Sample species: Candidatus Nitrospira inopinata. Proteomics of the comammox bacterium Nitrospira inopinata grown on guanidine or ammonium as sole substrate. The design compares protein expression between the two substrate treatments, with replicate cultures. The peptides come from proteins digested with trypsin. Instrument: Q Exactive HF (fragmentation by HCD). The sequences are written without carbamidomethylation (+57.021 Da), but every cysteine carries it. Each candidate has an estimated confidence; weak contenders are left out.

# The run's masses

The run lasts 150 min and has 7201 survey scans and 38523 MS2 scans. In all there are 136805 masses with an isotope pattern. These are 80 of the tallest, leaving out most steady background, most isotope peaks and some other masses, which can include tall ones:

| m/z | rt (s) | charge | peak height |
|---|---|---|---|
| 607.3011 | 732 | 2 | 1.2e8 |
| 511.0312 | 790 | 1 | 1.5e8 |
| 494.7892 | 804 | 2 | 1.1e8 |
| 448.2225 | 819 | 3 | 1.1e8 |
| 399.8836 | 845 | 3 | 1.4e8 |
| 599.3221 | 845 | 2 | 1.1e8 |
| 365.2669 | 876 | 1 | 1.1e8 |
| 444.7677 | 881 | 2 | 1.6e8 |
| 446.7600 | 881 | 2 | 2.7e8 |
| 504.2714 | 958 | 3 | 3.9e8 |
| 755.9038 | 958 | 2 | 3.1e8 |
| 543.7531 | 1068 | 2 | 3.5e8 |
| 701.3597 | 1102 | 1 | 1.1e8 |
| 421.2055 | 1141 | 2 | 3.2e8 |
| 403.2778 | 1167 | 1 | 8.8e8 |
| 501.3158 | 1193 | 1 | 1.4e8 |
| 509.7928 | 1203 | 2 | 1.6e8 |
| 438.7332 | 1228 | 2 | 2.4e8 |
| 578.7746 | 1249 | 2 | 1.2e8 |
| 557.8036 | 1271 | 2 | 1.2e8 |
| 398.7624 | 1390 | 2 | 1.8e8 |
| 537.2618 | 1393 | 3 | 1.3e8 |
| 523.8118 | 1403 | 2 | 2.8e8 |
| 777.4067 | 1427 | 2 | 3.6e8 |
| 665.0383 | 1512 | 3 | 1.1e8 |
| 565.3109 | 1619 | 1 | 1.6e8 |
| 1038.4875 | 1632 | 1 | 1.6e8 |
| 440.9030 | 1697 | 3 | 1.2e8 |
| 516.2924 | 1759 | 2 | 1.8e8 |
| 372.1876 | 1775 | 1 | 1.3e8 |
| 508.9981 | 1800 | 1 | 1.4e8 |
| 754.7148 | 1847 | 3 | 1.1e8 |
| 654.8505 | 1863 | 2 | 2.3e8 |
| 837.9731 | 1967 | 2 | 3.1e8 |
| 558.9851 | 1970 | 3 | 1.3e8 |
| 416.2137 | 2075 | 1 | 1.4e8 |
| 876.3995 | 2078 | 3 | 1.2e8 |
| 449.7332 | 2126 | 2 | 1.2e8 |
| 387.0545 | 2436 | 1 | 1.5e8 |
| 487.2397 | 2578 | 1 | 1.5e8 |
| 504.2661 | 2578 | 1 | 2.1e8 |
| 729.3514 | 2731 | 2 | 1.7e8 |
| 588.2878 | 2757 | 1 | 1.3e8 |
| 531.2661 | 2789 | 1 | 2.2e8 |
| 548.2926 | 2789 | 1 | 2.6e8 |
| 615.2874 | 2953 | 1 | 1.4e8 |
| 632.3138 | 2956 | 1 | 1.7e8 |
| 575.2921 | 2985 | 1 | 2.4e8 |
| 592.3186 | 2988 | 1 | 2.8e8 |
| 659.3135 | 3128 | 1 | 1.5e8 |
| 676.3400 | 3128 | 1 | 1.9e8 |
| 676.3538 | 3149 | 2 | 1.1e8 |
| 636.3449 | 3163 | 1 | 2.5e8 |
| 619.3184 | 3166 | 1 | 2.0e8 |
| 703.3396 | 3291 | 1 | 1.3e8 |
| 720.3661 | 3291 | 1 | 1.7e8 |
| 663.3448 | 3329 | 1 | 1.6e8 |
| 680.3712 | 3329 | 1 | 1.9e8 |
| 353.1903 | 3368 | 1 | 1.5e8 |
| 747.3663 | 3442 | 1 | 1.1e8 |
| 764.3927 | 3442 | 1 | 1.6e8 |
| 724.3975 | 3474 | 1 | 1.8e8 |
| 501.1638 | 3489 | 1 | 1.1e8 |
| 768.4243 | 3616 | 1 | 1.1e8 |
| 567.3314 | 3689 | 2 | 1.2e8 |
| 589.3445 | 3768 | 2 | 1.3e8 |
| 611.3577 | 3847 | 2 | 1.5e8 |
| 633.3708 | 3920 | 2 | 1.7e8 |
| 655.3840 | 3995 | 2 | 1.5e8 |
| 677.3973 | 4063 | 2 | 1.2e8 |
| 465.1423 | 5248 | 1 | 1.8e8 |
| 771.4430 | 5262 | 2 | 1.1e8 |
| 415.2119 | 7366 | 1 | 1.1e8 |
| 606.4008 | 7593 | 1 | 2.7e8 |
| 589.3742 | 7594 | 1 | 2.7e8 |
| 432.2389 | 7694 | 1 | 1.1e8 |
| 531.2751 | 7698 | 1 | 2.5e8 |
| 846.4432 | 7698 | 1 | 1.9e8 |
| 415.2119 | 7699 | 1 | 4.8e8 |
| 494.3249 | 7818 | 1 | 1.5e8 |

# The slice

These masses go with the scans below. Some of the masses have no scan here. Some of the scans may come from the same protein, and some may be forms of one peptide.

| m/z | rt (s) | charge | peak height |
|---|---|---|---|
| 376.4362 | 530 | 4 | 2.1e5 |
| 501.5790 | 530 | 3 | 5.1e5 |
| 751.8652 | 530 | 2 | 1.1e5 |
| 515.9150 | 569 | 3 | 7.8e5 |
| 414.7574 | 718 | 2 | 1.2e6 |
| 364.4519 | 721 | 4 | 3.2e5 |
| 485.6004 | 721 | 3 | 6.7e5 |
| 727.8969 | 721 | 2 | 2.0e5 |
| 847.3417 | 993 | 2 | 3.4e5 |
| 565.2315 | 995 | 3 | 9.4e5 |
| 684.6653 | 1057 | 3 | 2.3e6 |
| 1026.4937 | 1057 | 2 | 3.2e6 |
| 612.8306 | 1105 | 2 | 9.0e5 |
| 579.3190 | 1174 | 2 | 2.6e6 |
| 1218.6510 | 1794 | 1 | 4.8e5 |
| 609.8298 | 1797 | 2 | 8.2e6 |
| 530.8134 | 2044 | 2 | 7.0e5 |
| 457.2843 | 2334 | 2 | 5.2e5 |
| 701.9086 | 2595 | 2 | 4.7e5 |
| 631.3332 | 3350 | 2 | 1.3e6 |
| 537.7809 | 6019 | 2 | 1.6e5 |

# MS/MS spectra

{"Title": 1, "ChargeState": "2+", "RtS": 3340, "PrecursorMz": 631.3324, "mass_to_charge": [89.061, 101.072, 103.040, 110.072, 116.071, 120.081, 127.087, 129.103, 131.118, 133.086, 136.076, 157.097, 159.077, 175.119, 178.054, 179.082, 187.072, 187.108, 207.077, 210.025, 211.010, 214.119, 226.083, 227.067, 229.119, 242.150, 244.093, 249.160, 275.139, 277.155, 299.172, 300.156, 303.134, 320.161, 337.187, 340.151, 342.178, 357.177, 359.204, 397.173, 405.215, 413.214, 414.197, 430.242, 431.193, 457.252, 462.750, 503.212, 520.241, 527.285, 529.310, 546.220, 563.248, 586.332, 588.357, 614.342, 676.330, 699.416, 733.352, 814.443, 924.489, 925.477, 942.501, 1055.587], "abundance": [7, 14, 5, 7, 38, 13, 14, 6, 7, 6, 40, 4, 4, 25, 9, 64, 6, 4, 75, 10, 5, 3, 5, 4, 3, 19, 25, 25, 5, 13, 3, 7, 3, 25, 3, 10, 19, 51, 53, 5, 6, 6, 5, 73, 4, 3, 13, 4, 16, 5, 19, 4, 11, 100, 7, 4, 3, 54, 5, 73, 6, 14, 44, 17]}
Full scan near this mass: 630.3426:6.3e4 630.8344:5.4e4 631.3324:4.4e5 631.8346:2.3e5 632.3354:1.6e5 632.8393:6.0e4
Peptide matches:
#1 [Carbamyl]-YLQDLGVAPSR [medium]
Protein: Peptidoglycan-associated protein (pal, A0A0S4KR92, Candidatus Nitrospira), if the peptide is right
Peak identities: 101.072 imm(Q), 129.103 internal GV-CO, 136.076 imm(Y), 157.097 internal GV, 175.119 y1, 179.082 a1, 207.077 b1, 229.119 internal DL, 242.150 internal LQ, 244.093 internal QD, 320.161 b2, 342.178 y3-NH3, 357.177 internal LQD, 359.204 y3, 413.214 y4-NH3, 414.197 internal QDLG, 430.242 y4, 431.193 b3-NH3, 462.750 y9-H2O++, 529.310 y5, 546.220 b4-NH3, 563.248 b4, 586.332 y6, 676.330 b5, 699.416 y7, 733.352 b6, 814.443 y8, 924.489 y9-H2O, 925.477 y9-NH3, 942.501 y9, 1055.587 y10

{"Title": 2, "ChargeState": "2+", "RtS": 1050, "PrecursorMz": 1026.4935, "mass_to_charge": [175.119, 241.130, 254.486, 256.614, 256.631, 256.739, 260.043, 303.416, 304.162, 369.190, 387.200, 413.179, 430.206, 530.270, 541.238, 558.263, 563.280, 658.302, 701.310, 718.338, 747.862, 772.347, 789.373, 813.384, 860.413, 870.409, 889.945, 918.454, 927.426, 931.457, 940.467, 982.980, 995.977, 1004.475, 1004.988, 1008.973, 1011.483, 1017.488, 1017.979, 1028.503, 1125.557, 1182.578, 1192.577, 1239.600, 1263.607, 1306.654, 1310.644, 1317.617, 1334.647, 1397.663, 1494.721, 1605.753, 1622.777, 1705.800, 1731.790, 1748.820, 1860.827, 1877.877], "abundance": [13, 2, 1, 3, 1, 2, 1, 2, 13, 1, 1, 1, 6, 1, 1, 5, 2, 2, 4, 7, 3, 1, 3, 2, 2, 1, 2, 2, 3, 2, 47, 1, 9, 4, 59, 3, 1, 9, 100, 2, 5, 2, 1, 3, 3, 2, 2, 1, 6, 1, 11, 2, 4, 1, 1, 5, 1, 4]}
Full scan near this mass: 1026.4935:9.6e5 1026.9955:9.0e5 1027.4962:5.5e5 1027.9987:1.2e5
Peptide matches:
#1 [Carbamyl]-ETRQPSAGGPPAAAPSTEER [fairly high]
Protein: Peptidoglycan-associated protein (pal, A0A0S4KR92, Candidatus Nitrospira)
Peak identities: 175.119 y1, 304.162 y2, 413.179 b3-NH3, 430.206 b3, 530.270 a4, 541.238 b4-NH3, 558.263 b4, 563.280 y11++, 701.310 y6-NH3, 718.338 y6, 747.862 y16++, 772.347 y7-NH3, 789.373 y7, 813.384 b7, 860.413 y8, 870.409 b8, 889.945 y18++, 927.426 b9, 931.457 y9, 940.467 y19++, 1011.483 y10-NH3, 1017.488 parent-H2O++, 1017.979 parent-NH3++, 1028.503 y10, 1125.557 y11, 1182.578 y12, 1192.577 b12, 1239.600 y13, 1263.607 b13, 1306.654 a14, 1310.644 y14, 1317.617 b14-NH3, 1334.647 b14, 1397.663 y15, 1494.721 y16, 1605.753 y17-NH3, 1622.777 y17, 1731.790 b18-NH3, 1748.820 b18, 1860.827 b19-NH3, 1877.877 b19

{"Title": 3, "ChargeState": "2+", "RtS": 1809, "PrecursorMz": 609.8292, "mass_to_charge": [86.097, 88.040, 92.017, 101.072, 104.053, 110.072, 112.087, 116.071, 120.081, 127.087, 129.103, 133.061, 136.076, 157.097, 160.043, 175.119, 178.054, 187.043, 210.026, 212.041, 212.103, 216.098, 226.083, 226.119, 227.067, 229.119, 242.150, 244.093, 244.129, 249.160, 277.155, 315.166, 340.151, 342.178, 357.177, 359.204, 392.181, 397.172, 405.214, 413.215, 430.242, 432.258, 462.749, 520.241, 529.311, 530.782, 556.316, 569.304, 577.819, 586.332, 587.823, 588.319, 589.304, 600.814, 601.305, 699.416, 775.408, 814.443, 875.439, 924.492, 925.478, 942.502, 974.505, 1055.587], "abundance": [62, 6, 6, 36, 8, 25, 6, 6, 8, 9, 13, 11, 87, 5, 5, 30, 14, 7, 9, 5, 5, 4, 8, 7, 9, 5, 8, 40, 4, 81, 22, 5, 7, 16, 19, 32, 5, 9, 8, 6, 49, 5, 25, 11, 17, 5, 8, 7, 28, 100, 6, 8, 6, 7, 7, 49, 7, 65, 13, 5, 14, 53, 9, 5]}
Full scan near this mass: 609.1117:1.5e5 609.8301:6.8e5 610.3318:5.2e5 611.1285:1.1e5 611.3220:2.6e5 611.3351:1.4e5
Peptide matches:
#1 YLQDLGVAPSR [high]
Protein: Peptidoglycan-associated protein (pal, A0A0S4KR92, Candidatus Nitrospira)
Peak identities: 86.097 imm(L/I), 88.040 imm(D), 101.072 imm(Q), 112.087 imm(R-NH3), 129.103 internal GV-CO, 136.076 imm(Y), 157.097 internal GV, 175.119 y1, 216.098 internal QD-CO, 229.119 internal DL, 242.150 internal LQ, 244.093 internal QD, 249.160 a2, 277.155 b2, 342.178 y3-NH3, 357.177 internal LQD, 359.204 y3, 405.214 b3, 413.215 y4-NH3, 430.242 y4, 462.749 y9-H2O++, 520.241 b4, 529.311 y5, 569.304 y6-NH3, 586.332 y6, 699.416 y7, 814.443 y8, 924.492 y9-H2O, 925.478 y9-NH3, 942.502 y9, 1055.587 y10

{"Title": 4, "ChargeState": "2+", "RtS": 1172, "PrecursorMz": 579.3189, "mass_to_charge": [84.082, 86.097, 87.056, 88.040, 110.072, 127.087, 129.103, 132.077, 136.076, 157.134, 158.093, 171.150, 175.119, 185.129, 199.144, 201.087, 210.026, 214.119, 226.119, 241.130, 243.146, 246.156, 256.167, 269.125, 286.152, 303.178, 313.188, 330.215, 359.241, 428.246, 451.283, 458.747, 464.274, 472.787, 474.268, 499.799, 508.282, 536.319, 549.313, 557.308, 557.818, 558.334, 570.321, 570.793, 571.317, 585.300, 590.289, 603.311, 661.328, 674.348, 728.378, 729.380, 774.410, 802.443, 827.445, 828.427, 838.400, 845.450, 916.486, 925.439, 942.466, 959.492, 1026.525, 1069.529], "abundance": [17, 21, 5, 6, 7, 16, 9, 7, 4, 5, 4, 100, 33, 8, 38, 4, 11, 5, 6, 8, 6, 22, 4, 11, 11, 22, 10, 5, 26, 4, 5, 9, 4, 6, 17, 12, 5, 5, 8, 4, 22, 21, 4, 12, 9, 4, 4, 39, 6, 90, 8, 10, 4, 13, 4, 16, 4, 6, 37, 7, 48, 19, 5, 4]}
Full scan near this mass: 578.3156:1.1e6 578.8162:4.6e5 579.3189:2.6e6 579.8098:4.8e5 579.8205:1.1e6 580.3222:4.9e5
Peptide matches:
#1 VVNK[Carbamyl]AEDLAR [fairly high]
#2 [Carbamyl]-VVNKAEDLAR [very low]
These differ only in where the modification sits.
Protein: Biotin carboxylase (accC, A0A0S4KUJ0, Candidatus Nitrospira)
Peak identities for the first candidate: 86.097 imm(L/I), 87.056 imm(N), 88.040 imm(D), 157.134 internal LA-CO, 158.093 y1-NH3, 171.150 a2, 175.119 y1, 185.129 internal LA, 199.144 b2, 201.087 internal AE, 214.119 internal VN, 243.146 internal K[Carbamyl]A, 246.156 y2, 286.152 internal NK[Carbamyl], 313.188 b3, 359.241 y3, 474.268 y4, 585.300 y5-H2O, 603.311 y5, 674.348 y6, 827.445 y7-H2O, 828.427 y7-NH3, 845.450 y7, 942.466 y8-NH3, 959.492 y8

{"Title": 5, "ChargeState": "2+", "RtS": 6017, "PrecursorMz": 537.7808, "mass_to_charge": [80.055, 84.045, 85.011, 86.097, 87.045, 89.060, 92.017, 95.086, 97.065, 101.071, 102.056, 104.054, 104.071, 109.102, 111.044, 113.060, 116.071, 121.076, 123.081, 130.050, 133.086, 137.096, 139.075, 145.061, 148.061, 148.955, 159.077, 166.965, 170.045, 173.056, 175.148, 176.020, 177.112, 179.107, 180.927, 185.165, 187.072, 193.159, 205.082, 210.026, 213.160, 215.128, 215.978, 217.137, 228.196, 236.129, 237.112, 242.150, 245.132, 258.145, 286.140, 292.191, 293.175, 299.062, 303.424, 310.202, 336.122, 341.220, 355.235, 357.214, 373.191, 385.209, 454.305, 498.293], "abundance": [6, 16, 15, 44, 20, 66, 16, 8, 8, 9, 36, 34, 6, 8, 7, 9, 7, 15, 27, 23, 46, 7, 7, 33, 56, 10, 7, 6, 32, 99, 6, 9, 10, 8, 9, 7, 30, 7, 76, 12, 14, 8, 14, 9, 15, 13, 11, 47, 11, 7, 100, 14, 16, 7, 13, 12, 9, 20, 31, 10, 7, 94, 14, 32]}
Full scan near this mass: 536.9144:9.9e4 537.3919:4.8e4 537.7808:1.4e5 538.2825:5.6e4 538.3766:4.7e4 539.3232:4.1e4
Peptide matches:
#1 [Carbamyl]-ELVLQLMGE [fairly high]
Protein: YjbQ family protein (NITINOP_1614, A0A0S4KTG2, Candidatus Nitrospira)
Peak identities: 84.045 imm(E-H2O), 86.097 imm(L/I), 101.071 imm(Q), 102.056 imm(E), 104.054 imm(M), 130.050 y1-H2O, 145.061 a1, 148.061 y1, 173.056 b1, 185.165 internal LV-CO, 187.072 y2-H2O, 205.082 y2, 213.160 internal LV, 217.137 internal LM-CO, 242.150 internal LQ, 245.132 internal LM, 258.145 a2, 286.140 b2, 336.122 y3, 341.220 internal VLQ, 355.235 internal LQL, 357.214 a3, 373.191 internal QLM, 385.209 b3, 454.305 internal LVLQ, 498.293 b4

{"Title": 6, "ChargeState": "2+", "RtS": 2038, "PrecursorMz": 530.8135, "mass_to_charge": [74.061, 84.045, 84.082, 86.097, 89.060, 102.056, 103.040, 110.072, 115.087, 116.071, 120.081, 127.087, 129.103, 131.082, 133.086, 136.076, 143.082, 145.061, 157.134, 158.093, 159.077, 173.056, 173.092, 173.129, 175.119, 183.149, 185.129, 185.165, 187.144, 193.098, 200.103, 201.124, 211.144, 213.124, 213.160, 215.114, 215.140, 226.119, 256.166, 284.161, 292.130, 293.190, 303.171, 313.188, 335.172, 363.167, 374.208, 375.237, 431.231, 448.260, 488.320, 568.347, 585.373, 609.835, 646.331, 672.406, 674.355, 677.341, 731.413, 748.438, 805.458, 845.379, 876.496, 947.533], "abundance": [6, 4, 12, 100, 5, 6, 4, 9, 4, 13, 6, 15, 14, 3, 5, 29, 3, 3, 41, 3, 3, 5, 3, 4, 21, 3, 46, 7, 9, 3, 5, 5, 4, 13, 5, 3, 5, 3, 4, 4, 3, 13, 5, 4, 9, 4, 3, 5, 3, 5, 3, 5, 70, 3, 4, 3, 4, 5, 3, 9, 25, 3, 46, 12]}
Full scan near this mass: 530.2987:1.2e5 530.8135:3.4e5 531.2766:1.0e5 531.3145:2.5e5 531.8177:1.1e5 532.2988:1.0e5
Peptide matches:
#1 LAAGYPLSIR [high]
Protein: Biotin carboxylase (accC, A0A0S4KUJ0, Candidatus Nitrospira)
Peak identities: 86.097 imm(L/I), 115.087 internal AA-CO, 136.076 imm(Y), 143.082 internal AA, 157.134 a2, 158.093 y1-NH3, 173.129 internal LS-CO, 175.119 y1, 183.149 internal PL-CO, 185.129 b2, 200.103 internal AAG, 201.124 internal LS, 211.144 internal PL, 256.166 b3, 292.130 internal AGY, 293.190 y5++, 313.188 b4, 363.167 internal AAGY, 374.208 internal YPL, 375.237 y3, 431.231 internal GYPL, 488.320 y4, 568.347 y5-NH3, 585.373 y5, 731.413 y6-NH3, 748.438 y6, 805.458 y7, 876.496 y8, 947.533 y9

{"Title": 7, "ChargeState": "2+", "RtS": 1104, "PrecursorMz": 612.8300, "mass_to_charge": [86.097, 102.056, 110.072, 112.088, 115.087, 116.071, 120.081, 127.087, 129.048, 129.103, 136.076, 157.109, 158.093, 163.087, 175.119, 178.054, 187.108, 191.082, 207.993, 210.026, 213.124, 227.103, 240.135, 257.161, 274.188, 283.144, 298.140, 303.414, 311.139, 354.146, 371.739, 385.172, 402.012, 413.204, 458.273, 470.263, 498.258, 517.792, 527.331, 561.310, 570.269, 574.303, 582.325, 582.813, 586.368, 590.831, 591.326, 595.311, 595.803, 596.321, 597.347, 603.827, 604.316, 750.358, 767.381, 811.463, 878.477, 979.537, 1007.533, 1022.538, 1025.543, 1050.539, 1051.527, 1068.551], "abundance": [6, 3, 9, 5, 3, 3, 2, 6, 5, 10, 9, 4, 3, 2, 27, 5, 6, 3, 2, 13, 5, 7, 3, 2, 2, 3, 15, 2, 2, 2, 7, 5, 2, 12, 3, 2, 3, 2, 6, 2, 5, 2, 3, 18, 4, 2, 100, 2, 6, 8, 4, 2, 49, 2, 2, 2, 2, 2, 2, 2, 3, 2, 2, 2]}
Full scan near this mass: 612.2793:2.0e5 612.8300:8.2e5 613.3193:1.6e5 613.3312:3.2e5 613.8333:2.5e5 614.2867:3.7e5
Peptide matches: not identified

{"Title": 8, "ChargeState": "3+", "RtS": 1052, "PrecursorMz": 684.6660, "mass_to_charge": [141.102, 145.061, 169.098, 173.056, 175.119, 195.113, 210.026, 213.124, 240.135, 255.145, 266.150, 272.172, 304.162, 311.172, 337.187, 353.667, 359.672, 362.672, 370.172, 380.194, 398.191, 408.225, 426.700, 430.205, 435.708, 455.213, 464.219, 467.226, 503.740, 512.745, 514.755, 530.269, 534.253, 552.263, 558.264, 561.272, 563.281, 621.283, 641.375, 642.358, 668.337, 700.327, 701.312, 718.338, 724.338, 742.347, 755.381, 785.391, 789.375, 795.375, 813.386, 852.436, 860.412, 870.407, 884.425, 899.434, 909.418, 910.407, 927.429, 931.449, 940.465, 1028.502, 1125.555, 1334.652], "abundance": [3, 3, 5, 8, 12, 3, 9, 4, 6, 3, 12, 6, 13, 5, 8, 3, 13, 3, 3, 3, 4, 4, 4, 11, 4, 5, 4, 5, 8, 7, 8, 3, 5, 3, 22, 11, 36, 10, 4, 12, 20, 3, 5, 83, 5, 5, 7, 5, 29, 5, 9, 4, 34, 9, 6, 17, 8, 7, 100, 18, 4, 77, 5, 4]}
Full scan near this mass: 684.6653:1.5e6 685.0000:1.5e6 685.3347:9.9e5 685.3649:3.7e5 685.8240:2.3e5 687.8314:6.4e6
Same neutral mass as scan 2, in a different charge state and at about the same time. Shared peaks include that scan's y6, y7, y8, y9, y10, y11, y11++ and y19++.
Peptide matches:
#1 [Carbamyl]-ETRQPSAGGPPAAAPSTEER [fairly high]
Protein: Peptidoglycan-associated protein (pal, A0A0S4KR92, Candidatus Nitrospira)
Peak identities: 141.102 internal PA-CO, 145.061 a1, 169.098 internal PA, 173.056 b1, 175.119 y1, 195.113 internal PP, 240.135 internal PAA, 266.150 internal PPA, 304.162 y2, 311.172 internal PAAA, 337.187 internal PPAA, 359.672 y6++, 362.672 b6-H2O++, 370.172 internal PSAGG, 398.191 b7-H2O++, 408.225 internal PPAAA, 426.700 b8-H2O++, 430.205 b3, 435.708 b8++, 455.213 b9-H2O++, 464.219 b9++, 467.226 internal PSAGGP, 503.740 b10-H2O++, 512.745 b10++, 514.755 y10++, 530.269 a4, 534.253 y4, 552.263 b11-H2O++, 558.264 b4, 561.272 b11++, 563.281 y11++, 621.283 y5, 700.327 y6-H2O, 701.312 y6-NH3, 718.338 y6, 724.338 b6-H2O, 742.347 b6, 785.391 a7, 789.375 y7, 795.375 b7-H2O, 813.386 b7, 860.412 y8, 870.407 b8, 899.434 a9, 909.418 b9-H2O, 910.407 b9-NH3, 927.429 b9, 931.449 y9, 940.465 y19++, 1028.502 y10, 1125.555 y11, 1334.652 b14

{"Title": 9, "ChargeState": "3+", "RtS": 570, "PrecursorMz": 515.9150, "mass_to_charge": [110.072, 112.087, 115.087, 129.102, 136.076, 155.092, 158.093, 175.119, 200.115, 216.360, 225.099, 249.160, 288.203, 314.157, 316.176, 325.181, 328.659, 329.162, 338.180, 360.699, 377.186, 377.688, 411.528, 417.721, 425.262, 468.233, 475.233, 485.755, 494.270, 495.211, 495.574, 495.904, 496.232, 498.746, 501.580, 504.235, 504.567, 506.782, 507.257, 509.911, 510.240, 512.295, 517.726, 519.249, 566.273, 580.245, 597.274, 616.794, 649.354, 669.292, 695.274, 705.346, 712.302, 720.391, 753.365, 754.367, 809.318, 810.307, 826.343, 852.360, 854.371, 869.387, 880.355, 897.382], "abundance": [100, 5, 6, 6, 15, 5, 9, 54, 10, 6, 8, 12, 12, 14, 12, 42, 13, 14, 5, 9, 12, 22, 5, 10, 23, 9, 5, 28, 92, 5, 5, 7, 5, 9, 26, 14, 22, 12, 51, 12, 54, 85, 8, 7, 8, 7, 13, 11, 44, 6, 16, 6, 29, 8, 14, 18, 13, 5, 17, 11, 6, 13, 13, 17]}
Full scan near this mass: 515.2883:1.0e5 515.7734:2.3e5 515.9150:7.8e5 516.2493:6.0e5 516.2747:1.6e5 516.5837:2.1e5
Peptide matches:
#1 [Carbamyl]-RNPGEDNAHSHLR [medium]
Protein: YjbQ family protein (NITINOP_1614, A0A0S4KTG2, Candidatus Nitrospira), if the peptide is right
Peak identities: 110.072 imm(H), 112.087 imm(R-NH3), 158.093 y1-NH3, 175.119 y1, 200.115 b1, 225.099 internal HS, 288.203 y2, 314.157 b2, 316.176 y5-H2O++, 325.181 y5++, 338.180 internal SHL, 360.699 y6++, 411.528 y11+++, 417.721 y7++, 425.262 y3, 468.233 b4, 475.233 y8++, 509.911 parent-H2O+++, 510.240 parent-NH3+++, 512.295 y4, 517.726 b9++, 580.245 b5-NH3, 597.274 b5, 616.794 y11++, 649.354 y5, 695.274 b6-NH3, 712.302 b6, 720.391 y6, 809.318 b7-NH3, 826.343 b7, 869.387 a8, 880.355 b8-NH3, 897.382 b8

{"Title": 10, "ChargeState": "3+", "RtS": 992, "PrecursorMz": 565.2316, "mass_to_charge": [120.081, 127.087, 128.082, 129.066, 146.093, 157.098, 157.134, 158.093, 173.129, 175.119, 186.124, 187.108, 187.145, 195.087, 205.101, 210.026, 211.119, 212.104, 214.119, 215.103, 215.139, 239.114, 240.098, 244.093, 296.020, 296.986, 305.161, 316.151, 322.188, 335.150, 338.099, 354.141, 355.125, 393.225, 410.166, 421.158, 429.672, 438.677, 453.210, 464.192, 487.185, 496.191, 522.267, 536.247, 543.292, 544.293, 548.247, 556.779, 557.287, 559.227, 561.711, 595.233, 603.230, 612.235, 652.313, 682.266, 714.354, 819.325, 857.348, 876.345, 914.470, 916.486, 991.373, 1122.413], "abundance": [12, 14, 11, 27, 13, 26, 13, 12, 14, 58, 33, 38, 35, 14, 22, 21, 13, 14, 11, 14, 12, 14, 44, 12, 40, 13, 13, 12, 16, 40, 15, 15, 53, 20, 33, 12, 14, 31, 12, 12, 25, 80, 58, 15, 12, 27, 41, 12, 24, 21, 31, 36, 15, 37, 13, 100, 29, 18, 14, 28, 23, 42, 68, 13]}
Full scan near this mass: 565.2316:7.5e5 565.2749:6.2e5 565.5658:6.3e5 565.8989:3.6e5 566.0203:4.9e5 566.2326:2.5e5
Peptide matches:
#1 QQDVTMN[Deamidated]GHSMECR [high]
Protein: Biotin carboxylase (accC, A0A0S4KUJ0, Candidatus Nitrospira)
Peak identities: 158.093 y1-NH3, 175.119 y1, 187.108 internal DV-CO, 195.087 internal GH, 215.103 internal DV, 239.114 b2-H2O, 240.098 b2-NH3, 244.093 internal QD, 316.151 internal DVT, 335.150 y2, 354.141 b3-H2O, 355.125 b3-NH3, 410.166 y6++, 429.672 y7-H2O++, 438.677 y7++, 453.210 b4-H2O, 464.192 y3, 487.185 y8-H2O++, 496.191 y8++, 559.227 parent-H2O+++, 561.711 y9++, 595.233 y4, 603.230 y10-H2O++, 612.235 y10++, 682.266 y5, 819.325 y6, 857.348 b8-H2O, 876.345 y7, 991.373 y8, 1122.413 y9

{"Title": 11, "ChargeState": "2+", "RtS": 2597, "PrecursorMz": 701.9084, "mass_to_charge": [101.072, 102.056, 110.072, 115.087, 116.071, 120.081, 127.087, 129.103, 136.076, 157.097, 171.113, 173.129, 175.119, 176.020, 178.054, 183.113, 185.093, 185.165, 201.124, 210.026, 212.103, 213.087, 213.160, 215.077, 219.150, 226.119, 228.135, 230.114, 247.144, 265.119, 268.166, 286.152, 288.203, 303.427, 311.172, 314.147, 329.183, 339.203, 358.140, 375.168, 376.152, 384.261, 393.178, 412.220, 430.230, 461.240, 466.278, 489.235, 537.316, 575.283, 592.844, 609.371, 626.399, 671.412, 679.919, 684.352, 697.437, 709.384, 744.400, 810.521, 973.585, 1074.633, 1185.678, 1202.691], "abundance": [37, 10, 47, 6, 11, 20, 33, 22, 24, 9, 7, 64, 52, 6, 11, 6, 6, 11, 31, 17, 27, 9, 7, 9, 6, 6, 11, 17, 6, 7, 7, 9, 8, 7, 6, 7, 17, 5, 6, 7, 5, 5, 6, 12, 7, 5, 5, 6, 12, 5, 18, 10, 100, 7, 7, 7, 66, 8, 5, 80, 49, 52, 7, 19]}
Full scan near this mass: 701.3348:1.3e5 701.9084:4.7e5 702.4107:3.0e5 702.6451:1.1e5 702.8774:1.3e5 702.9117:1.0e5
Peptide matches:
#1 TVQTYLAPGLALR [high]
Protein: Putative Phosphotransferase (NITINOP_3385, A0A0S4L123, Candidatus Nitrospira)
Peak identities: 101.072 imm(Q), 136.076 imm(Y), 171.113 internal GL, 173.129 a2, 175.119 y1, 183.113 b2-H2O, 201.124 b2, 212.103 internal QT-H2O, 226.119 internal APG, 228.135 internal VQ, 230.114 internal QT, 265.119 internal TY, 268.166 internal PGL, 288.203 y2, 311.172 b3-H2O, 329.183 b3, 339.203 internal LAPG, 375.168 internal QTY-H2O, 393.178 internal QTY, 412.220 b4-H2O, 430.230 b4, 575.283 b5-H2O, 592.844 y11-H2O++, 609.371 y6-NH3, 626.399 y6, 697.437 y7, 810.521 y8, 973.585 y9, 1074.633 y10, 1202.691 y11

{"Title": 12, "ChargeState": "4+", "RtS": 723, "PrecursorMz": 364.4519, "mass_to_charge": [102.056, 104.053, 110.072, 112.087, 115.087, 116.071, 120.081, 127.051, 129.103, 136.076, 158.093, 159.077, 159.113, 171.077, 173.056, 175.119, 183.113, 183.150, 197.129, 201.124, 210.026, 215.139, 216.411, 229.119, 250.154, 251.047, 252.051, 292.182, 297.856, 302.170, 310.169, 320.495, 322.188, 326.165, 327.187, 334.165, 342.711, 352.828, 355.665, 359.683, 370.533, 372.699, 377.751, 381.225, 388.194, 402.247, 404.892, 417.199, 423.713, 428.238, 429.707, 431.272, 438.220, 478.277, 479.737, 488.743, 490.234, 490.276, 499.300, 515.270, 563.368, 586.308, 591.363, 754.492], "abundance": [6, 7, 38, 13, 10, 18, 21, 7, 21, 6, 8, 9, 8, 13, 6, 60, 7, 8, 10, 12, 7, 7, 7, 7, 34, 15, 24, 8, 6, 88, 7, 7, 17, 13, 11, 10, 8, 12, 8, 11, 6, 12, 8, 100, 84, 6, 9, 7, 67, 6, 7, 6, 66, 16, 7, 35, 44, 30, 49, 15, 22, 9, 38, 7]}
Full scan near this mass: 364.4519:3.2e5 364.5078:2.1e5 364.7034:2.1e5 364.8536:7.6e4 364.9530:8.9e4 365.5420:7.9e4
Peptide matches:
#1 EIRPLAGDASNRR [high]
Protein: Putative Phosphotransferase (NITINOP_3385, A0A0S4L123, Candidatus Nitrospira)
Peak identities: 102.056 a1, 112.087 imm(R-NH3), 158.093 y1-NH3, 159.077 internal AS, 173.056 internal GD, 175.119 y1, 215.139 a2, 302.170 y5++, 359.683 y6++, 381.225 b3-H2O, 388.194 y7++, 404.892 y11+++, 423.713 y8++, 428.238 y3-NH3, 478.277 b4-H2O, 515.270 y4-NH3, 586.308 y5-NH3, 591.363 b5-H2O

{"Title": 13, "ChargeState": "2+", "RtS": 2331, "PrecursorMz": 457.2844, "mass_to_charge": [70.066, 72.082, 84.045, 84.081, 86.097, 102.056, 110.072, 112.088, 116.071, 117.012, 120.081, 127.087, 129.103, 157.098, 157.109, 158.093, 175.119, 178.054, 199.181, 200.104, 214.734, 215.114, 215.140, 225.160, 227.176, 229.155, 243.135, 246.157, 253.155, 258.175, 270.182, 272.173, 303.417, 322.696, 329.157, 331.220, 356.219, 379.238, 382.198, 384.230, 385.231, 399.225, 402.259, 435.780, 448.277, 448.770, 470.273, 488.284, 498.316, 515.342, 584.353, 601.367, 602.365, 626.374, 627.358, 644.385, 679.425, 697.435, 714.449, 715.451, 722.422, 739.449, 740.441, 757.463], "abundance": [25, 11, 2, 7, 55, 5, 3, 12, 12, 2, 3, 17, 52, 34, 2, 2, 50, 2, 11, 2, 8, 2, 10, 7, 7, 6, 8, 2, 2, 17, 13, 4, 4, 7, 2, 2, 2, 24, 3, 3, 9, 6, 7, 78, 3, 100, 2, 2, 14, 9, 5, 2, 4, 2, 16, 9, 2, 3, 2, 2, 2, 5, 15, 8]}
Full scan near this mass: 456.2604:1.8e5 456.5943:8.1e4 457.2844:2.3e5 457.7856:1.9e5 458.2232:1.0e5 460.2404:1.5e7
Peptide matches:
#1 [Carbamyl]-LLEIRAR [medium]
Peak identities: 84.045 imm(E-H2O), 86.097 imm(L/I), 102.056 imm(E), 112.088 imm(R-NH3), 129.103 a1, 157.098 b1, 157.109 y1-H2O, 158.093 y1-NH3, 175.119 y1, 215.140 internal LE-CO, 243.135 internal LE, 246.157 y2, 258.175 y4++, 270.182 b2, 322.696 y5++, 356.219 internal LEI, 379.238 y6++, 385.231 y3-NH3, 399.225 b3, 402.259 y3, 448.277 parent-H2O++, 448.770 parent-NH3++, 470.273 internal EIRA, 498.316 y4-NH3, 515.342 y4, 626.374 y5-H2O, 627.358 y5-NH3, 644.385 y5, 722.422 b6-NH3, 739.449 b6, 740.441 y6-NH3, 757.463 y6

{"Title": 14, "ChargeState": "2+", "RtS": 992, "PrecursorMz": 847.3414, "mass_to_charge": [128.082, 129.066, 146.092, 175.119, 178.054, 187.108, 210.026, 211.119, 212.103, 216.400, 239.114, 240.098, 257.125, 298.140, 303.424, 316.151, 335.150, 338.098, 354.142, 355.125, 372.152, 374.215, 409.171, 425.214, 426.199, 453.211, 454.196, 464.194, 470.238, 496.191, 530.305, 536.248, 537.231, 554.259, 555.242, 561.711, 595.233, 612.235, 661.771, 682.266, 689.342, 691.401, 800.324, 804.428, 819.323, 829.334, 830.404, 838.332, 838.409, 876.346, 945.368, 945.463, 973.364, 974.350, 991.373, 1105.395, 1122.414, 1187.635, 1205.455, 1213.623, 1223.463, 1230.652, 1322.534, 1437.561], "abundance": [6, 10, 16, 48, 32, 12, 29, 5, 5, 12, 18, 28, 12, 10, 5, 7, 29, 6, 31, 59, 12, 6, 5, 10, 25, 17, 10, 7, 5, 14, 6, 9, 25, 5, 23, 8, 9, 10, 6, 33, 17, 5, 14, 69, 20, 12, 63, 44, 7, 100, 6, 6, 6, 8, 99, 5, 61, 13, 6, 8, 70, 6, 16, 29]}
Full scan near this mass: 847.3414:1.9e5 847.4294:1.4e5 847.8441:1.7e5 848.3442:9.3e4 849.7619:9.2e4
The same neutral mass as scan 10, in a different charge state and at about the same time. Recurring here: scan 10's y5, y6, y7, y8, y8++, y9, y9++ and y10++.
Peptide matches:
#1 QQDVTMN[Deamidated]GHSMECR [high]
Protein: Biotin carboxylase (accC, A0A0S4KUJ0, Candidatus Nitrospira)
Peak identities: 175.119 y1, 239.114 b2-H2O, 240.098 b2-NH3, 257.125 b2, 298.140 internal DVT-H2O, 316.151 internal DVT, 335.150 y2, 354.142 b3-H2O, 355.125 b3-NH3, 372.152 b3, 453.211 b4-H2O, 454.196 b4-NH3, 464.194 y3, 496.191 y8++, 554.259 b5-H2O, 555.242 b5-NH3, 561.711 y9++, 595.233 y4, 612.235 y10++, 661.771 y11++, 682.266 y5, 800.324 b7-H2O, 819.323 y6, 838.332 parent-H2O++, 876.346 y7, 973.364 y8-H2O, 974.350 y8-NH3, 991.373 y8, 1105.395 y9-NH3, 1122.414 y9, 1205.455 y10-H2O, 1223.463 y10, 1322.534 y11, 1437.561 y12

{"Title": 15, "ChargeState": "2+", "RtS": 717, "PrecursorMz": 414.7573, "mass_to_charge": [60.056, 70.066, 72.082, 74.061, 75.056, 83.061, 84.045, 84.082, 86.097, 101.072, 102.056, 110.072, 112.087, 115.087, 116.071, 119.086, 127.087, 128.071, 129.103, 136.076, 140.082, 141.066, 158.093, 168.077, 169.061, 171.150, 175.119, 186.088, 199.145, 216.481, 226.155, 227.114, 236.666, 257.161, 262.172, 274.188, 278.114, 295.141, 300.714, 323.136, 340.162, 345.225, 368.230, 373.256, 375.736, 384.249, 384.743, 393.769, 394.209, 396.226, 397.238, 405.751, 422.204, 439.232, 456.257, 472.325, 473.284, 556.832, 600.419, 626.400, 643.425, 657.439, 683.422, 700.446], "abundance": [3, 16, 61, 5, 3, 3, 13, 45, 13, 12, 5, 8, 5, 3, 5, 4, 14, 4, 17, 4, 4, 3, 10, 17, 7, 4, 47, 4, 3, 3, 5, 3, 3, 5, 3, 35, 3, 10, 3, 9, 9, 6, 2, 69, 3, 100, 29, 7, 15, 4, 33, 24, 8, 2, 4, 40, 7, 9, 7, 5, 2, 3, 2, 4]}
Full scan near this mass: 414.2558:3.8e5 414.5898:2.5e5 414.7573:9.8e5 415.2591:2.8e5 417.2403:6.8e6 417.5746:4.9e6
Peptide matches:
#1 QGK[Carbamyl]VVVR [fairly high]
Protein: uroporphyrinogen-III C-methyltransferase (hemD, A0A0S4KY78, Candidatus Nitrospira)
Peak identities: 72.082 imm(V), 84.045 imm(Q-NH3), 101.072 a1, 112.087 imm(R-NH3), 158.093 a2, 168.077 b2-H2O, 169.061 b2-NH3, 171.150 internal VV-CO, 175.119 y1, 186.088 b2, 199.145 internal VV, 236.666 y4++, 257.161 y2-NH3, 274.188 y2, 340.162 b3-NH3, 373.256 y3, 405.751 parent-H2O++, 439.232 b4-NH3, 456.257 b4, 472.325 y4, 626.400 y5-NH3, 643.425 y5, 683.422 y6-NH3, 700.446 y6

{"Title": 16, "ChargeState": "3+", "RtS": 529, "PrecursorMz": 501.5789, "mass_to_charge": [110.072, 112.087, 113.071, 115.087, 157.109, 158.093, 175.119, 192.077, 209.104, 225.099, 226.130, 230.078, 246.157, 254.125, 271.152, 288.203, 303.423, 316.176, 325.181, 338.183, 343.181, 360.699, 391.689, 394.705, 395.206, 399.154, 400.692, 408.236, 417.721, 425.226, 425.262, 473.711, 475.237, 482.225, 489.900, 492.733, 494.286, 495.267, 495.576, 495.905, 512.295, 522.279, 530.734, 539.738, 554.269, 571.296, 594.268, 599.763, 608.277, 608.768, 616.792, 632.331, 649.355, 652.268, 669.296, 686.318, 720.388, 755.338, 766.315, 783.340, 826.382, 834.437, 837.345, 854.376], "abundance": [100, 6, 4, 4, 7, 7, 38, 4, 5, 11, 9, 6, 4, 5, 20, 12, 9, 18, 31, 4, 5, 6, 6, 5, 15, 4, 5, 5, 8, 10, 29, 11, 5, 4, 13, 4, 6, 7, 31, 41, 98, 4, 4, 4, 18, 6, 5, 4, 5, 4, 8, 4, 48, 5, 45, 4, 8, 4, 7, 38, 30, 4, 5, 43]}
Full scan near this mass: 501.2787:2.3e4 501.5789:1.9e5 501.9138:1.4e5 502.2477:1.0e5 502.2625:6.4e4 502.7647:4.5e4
Peptide matches:
#1 RNPGEDNAHSHLR [high]
Protein: YjbQ family protein (NITINOP_1614, A0A0S4KTG2, Candidatus Nitrospira)
Peak identities: 110.072 imm(H), 112.087 imm(R-NH3), 157.109 y1-H2O, 158.093 y1-NH3, 175.119 y1, 209.104 internal AH, 225.099 internal HS, 230.078 internal DN, 254.125 b2-NH3, 271.152 b2, 288.203 y2, 316.176 y5-H2O++, 325.181 y5++, 338.183 internal SHL, 360.699 y6++, 399.154 internal PGED, 408.236 y3-NH3, 417.721 y7++, 425.226 b4, 425.262 y3, 475.237 y8++, 494.286 y4-H2O, 495.267 y4-NH3, 495.576 parent-H2O+++, 495.905 parent-NH3+++, 512.295 y4, 530.734 b10-H2O++, 539.738 b10++, 554.269 b5, 616.792 y11++, 632.331 y5-NH3, 649.355 y5, 652.268 b6-NH3, 669.296 b6, 720.388 y6, 766.315 b7-NH3, 783.340 b7, 826.382 a8, 834.437 y7, 837.345 b8-NH3, 854.376 b8

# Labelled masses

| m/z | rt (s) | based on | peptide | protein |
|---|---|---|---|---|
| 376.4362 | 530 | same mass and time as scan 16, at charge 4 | RNPGEDNAHSHLR | YjbQ family protein (A0A0S4KTG2) |
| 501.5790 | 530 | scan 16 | RNPGEDNAHSHLR | YjbQ family protein (A0A0S4KTG2) |
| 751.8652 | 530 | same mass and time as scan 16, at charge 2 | RNPGEDNAHSHLR | YjbQ family protein (A0A0S4KTG2) |
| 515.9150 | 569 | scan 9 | [Carbamyl]-RNPGEDNAHSHLR (uncertain) | YjbQ family protein (A0A0S4KTG2), if the peptide is right |
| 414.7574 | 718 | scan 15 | QGK[Carbamyl]VVVR | hemD |
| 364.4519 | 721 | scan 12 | EIRPLAGDASNRR | Putative Phosphotransferase (A0A0S4L123) |
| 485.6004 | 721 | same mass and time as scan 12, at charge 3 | EIRPLAGDASNRR | Putative Phosphotransferase (A0A0S4L123) |
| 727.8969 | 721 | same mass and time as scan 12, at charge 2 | EIRPLAGDASNRR | Putative Phosphotransferase (A0A0S4L123) |
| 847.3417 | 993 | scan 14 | QQDVTMN[Deamidated]GHSMECR | accC |
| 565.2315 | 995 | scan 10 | QQDVTMN[Deamidated]GHSMECR | accC |
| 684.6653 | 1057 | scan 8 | [Carbamyl]-ETRQPSAGGPPAAAPSTEER | pal |
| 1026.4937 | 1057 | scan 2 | [Carbamyl]-ETRQPSAGGPPAAAPSTEER | pal |
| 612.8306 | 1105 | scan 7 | unknown | - |
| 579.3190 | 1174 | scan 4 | VVNK[Carbamyl]AEDLAR (site uncertain) | accC |
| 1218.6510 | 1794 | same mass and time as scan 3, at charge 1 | YLQDLGVAPSR | pal |
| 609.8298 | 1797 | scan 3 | YLQDLGVAPSR | pal |
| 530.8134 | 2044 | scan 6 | LAAGYPLSIR | accC |
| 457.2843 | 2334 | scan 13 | [Carbamyl]-LLEIRAR (uncertain) | - |
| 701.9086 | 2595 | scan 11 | TVQTYLAPGLALR | Putative Phosphotransferase (A0A0S4L123) |
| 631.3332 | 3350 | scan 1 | [Carbamyl]-YLQDLGVAPSR (uncertain) | pal, if the peptide is right |
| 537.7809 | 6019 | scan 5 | [Carbamyl]-ELVLQLMGE | YjbQ family protein (A0A0S4KTG2) |

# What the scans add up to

- Scans 2, 3 and 8: 2 peptides of Peptidoglycan-associated protein (pal, A0A0S4KR92, Candidatus Nitrospira). These scans cover residues 49-68 and 158-168 of its 200 residues. Scan 1 may belong here too.
- Scans 4, 6, 10 and 14: 3 peptides of Biotin carboxylase (accC, A0A0S4KUJ0, Candidatus Nitrospira). These scans cover residues 170-179 and 315-338 of its 446 residues.
- Scans 5 and 16: 2 peptides of YjbQ family protein (NITINOP_1614, A0A0S4KTG2, Candidatus Nitrospira). These scans cover residues 82-94 and 132-140 of its 140 residues. Scan 9 may belong here too.
- Scans 11 and 12: 2 peptides of Putative Phosphotransferase (NITINOP_3385, A0A0S4L123, Candidatus Nitrospira). These scans cover residues 25-50 of its 368 residues.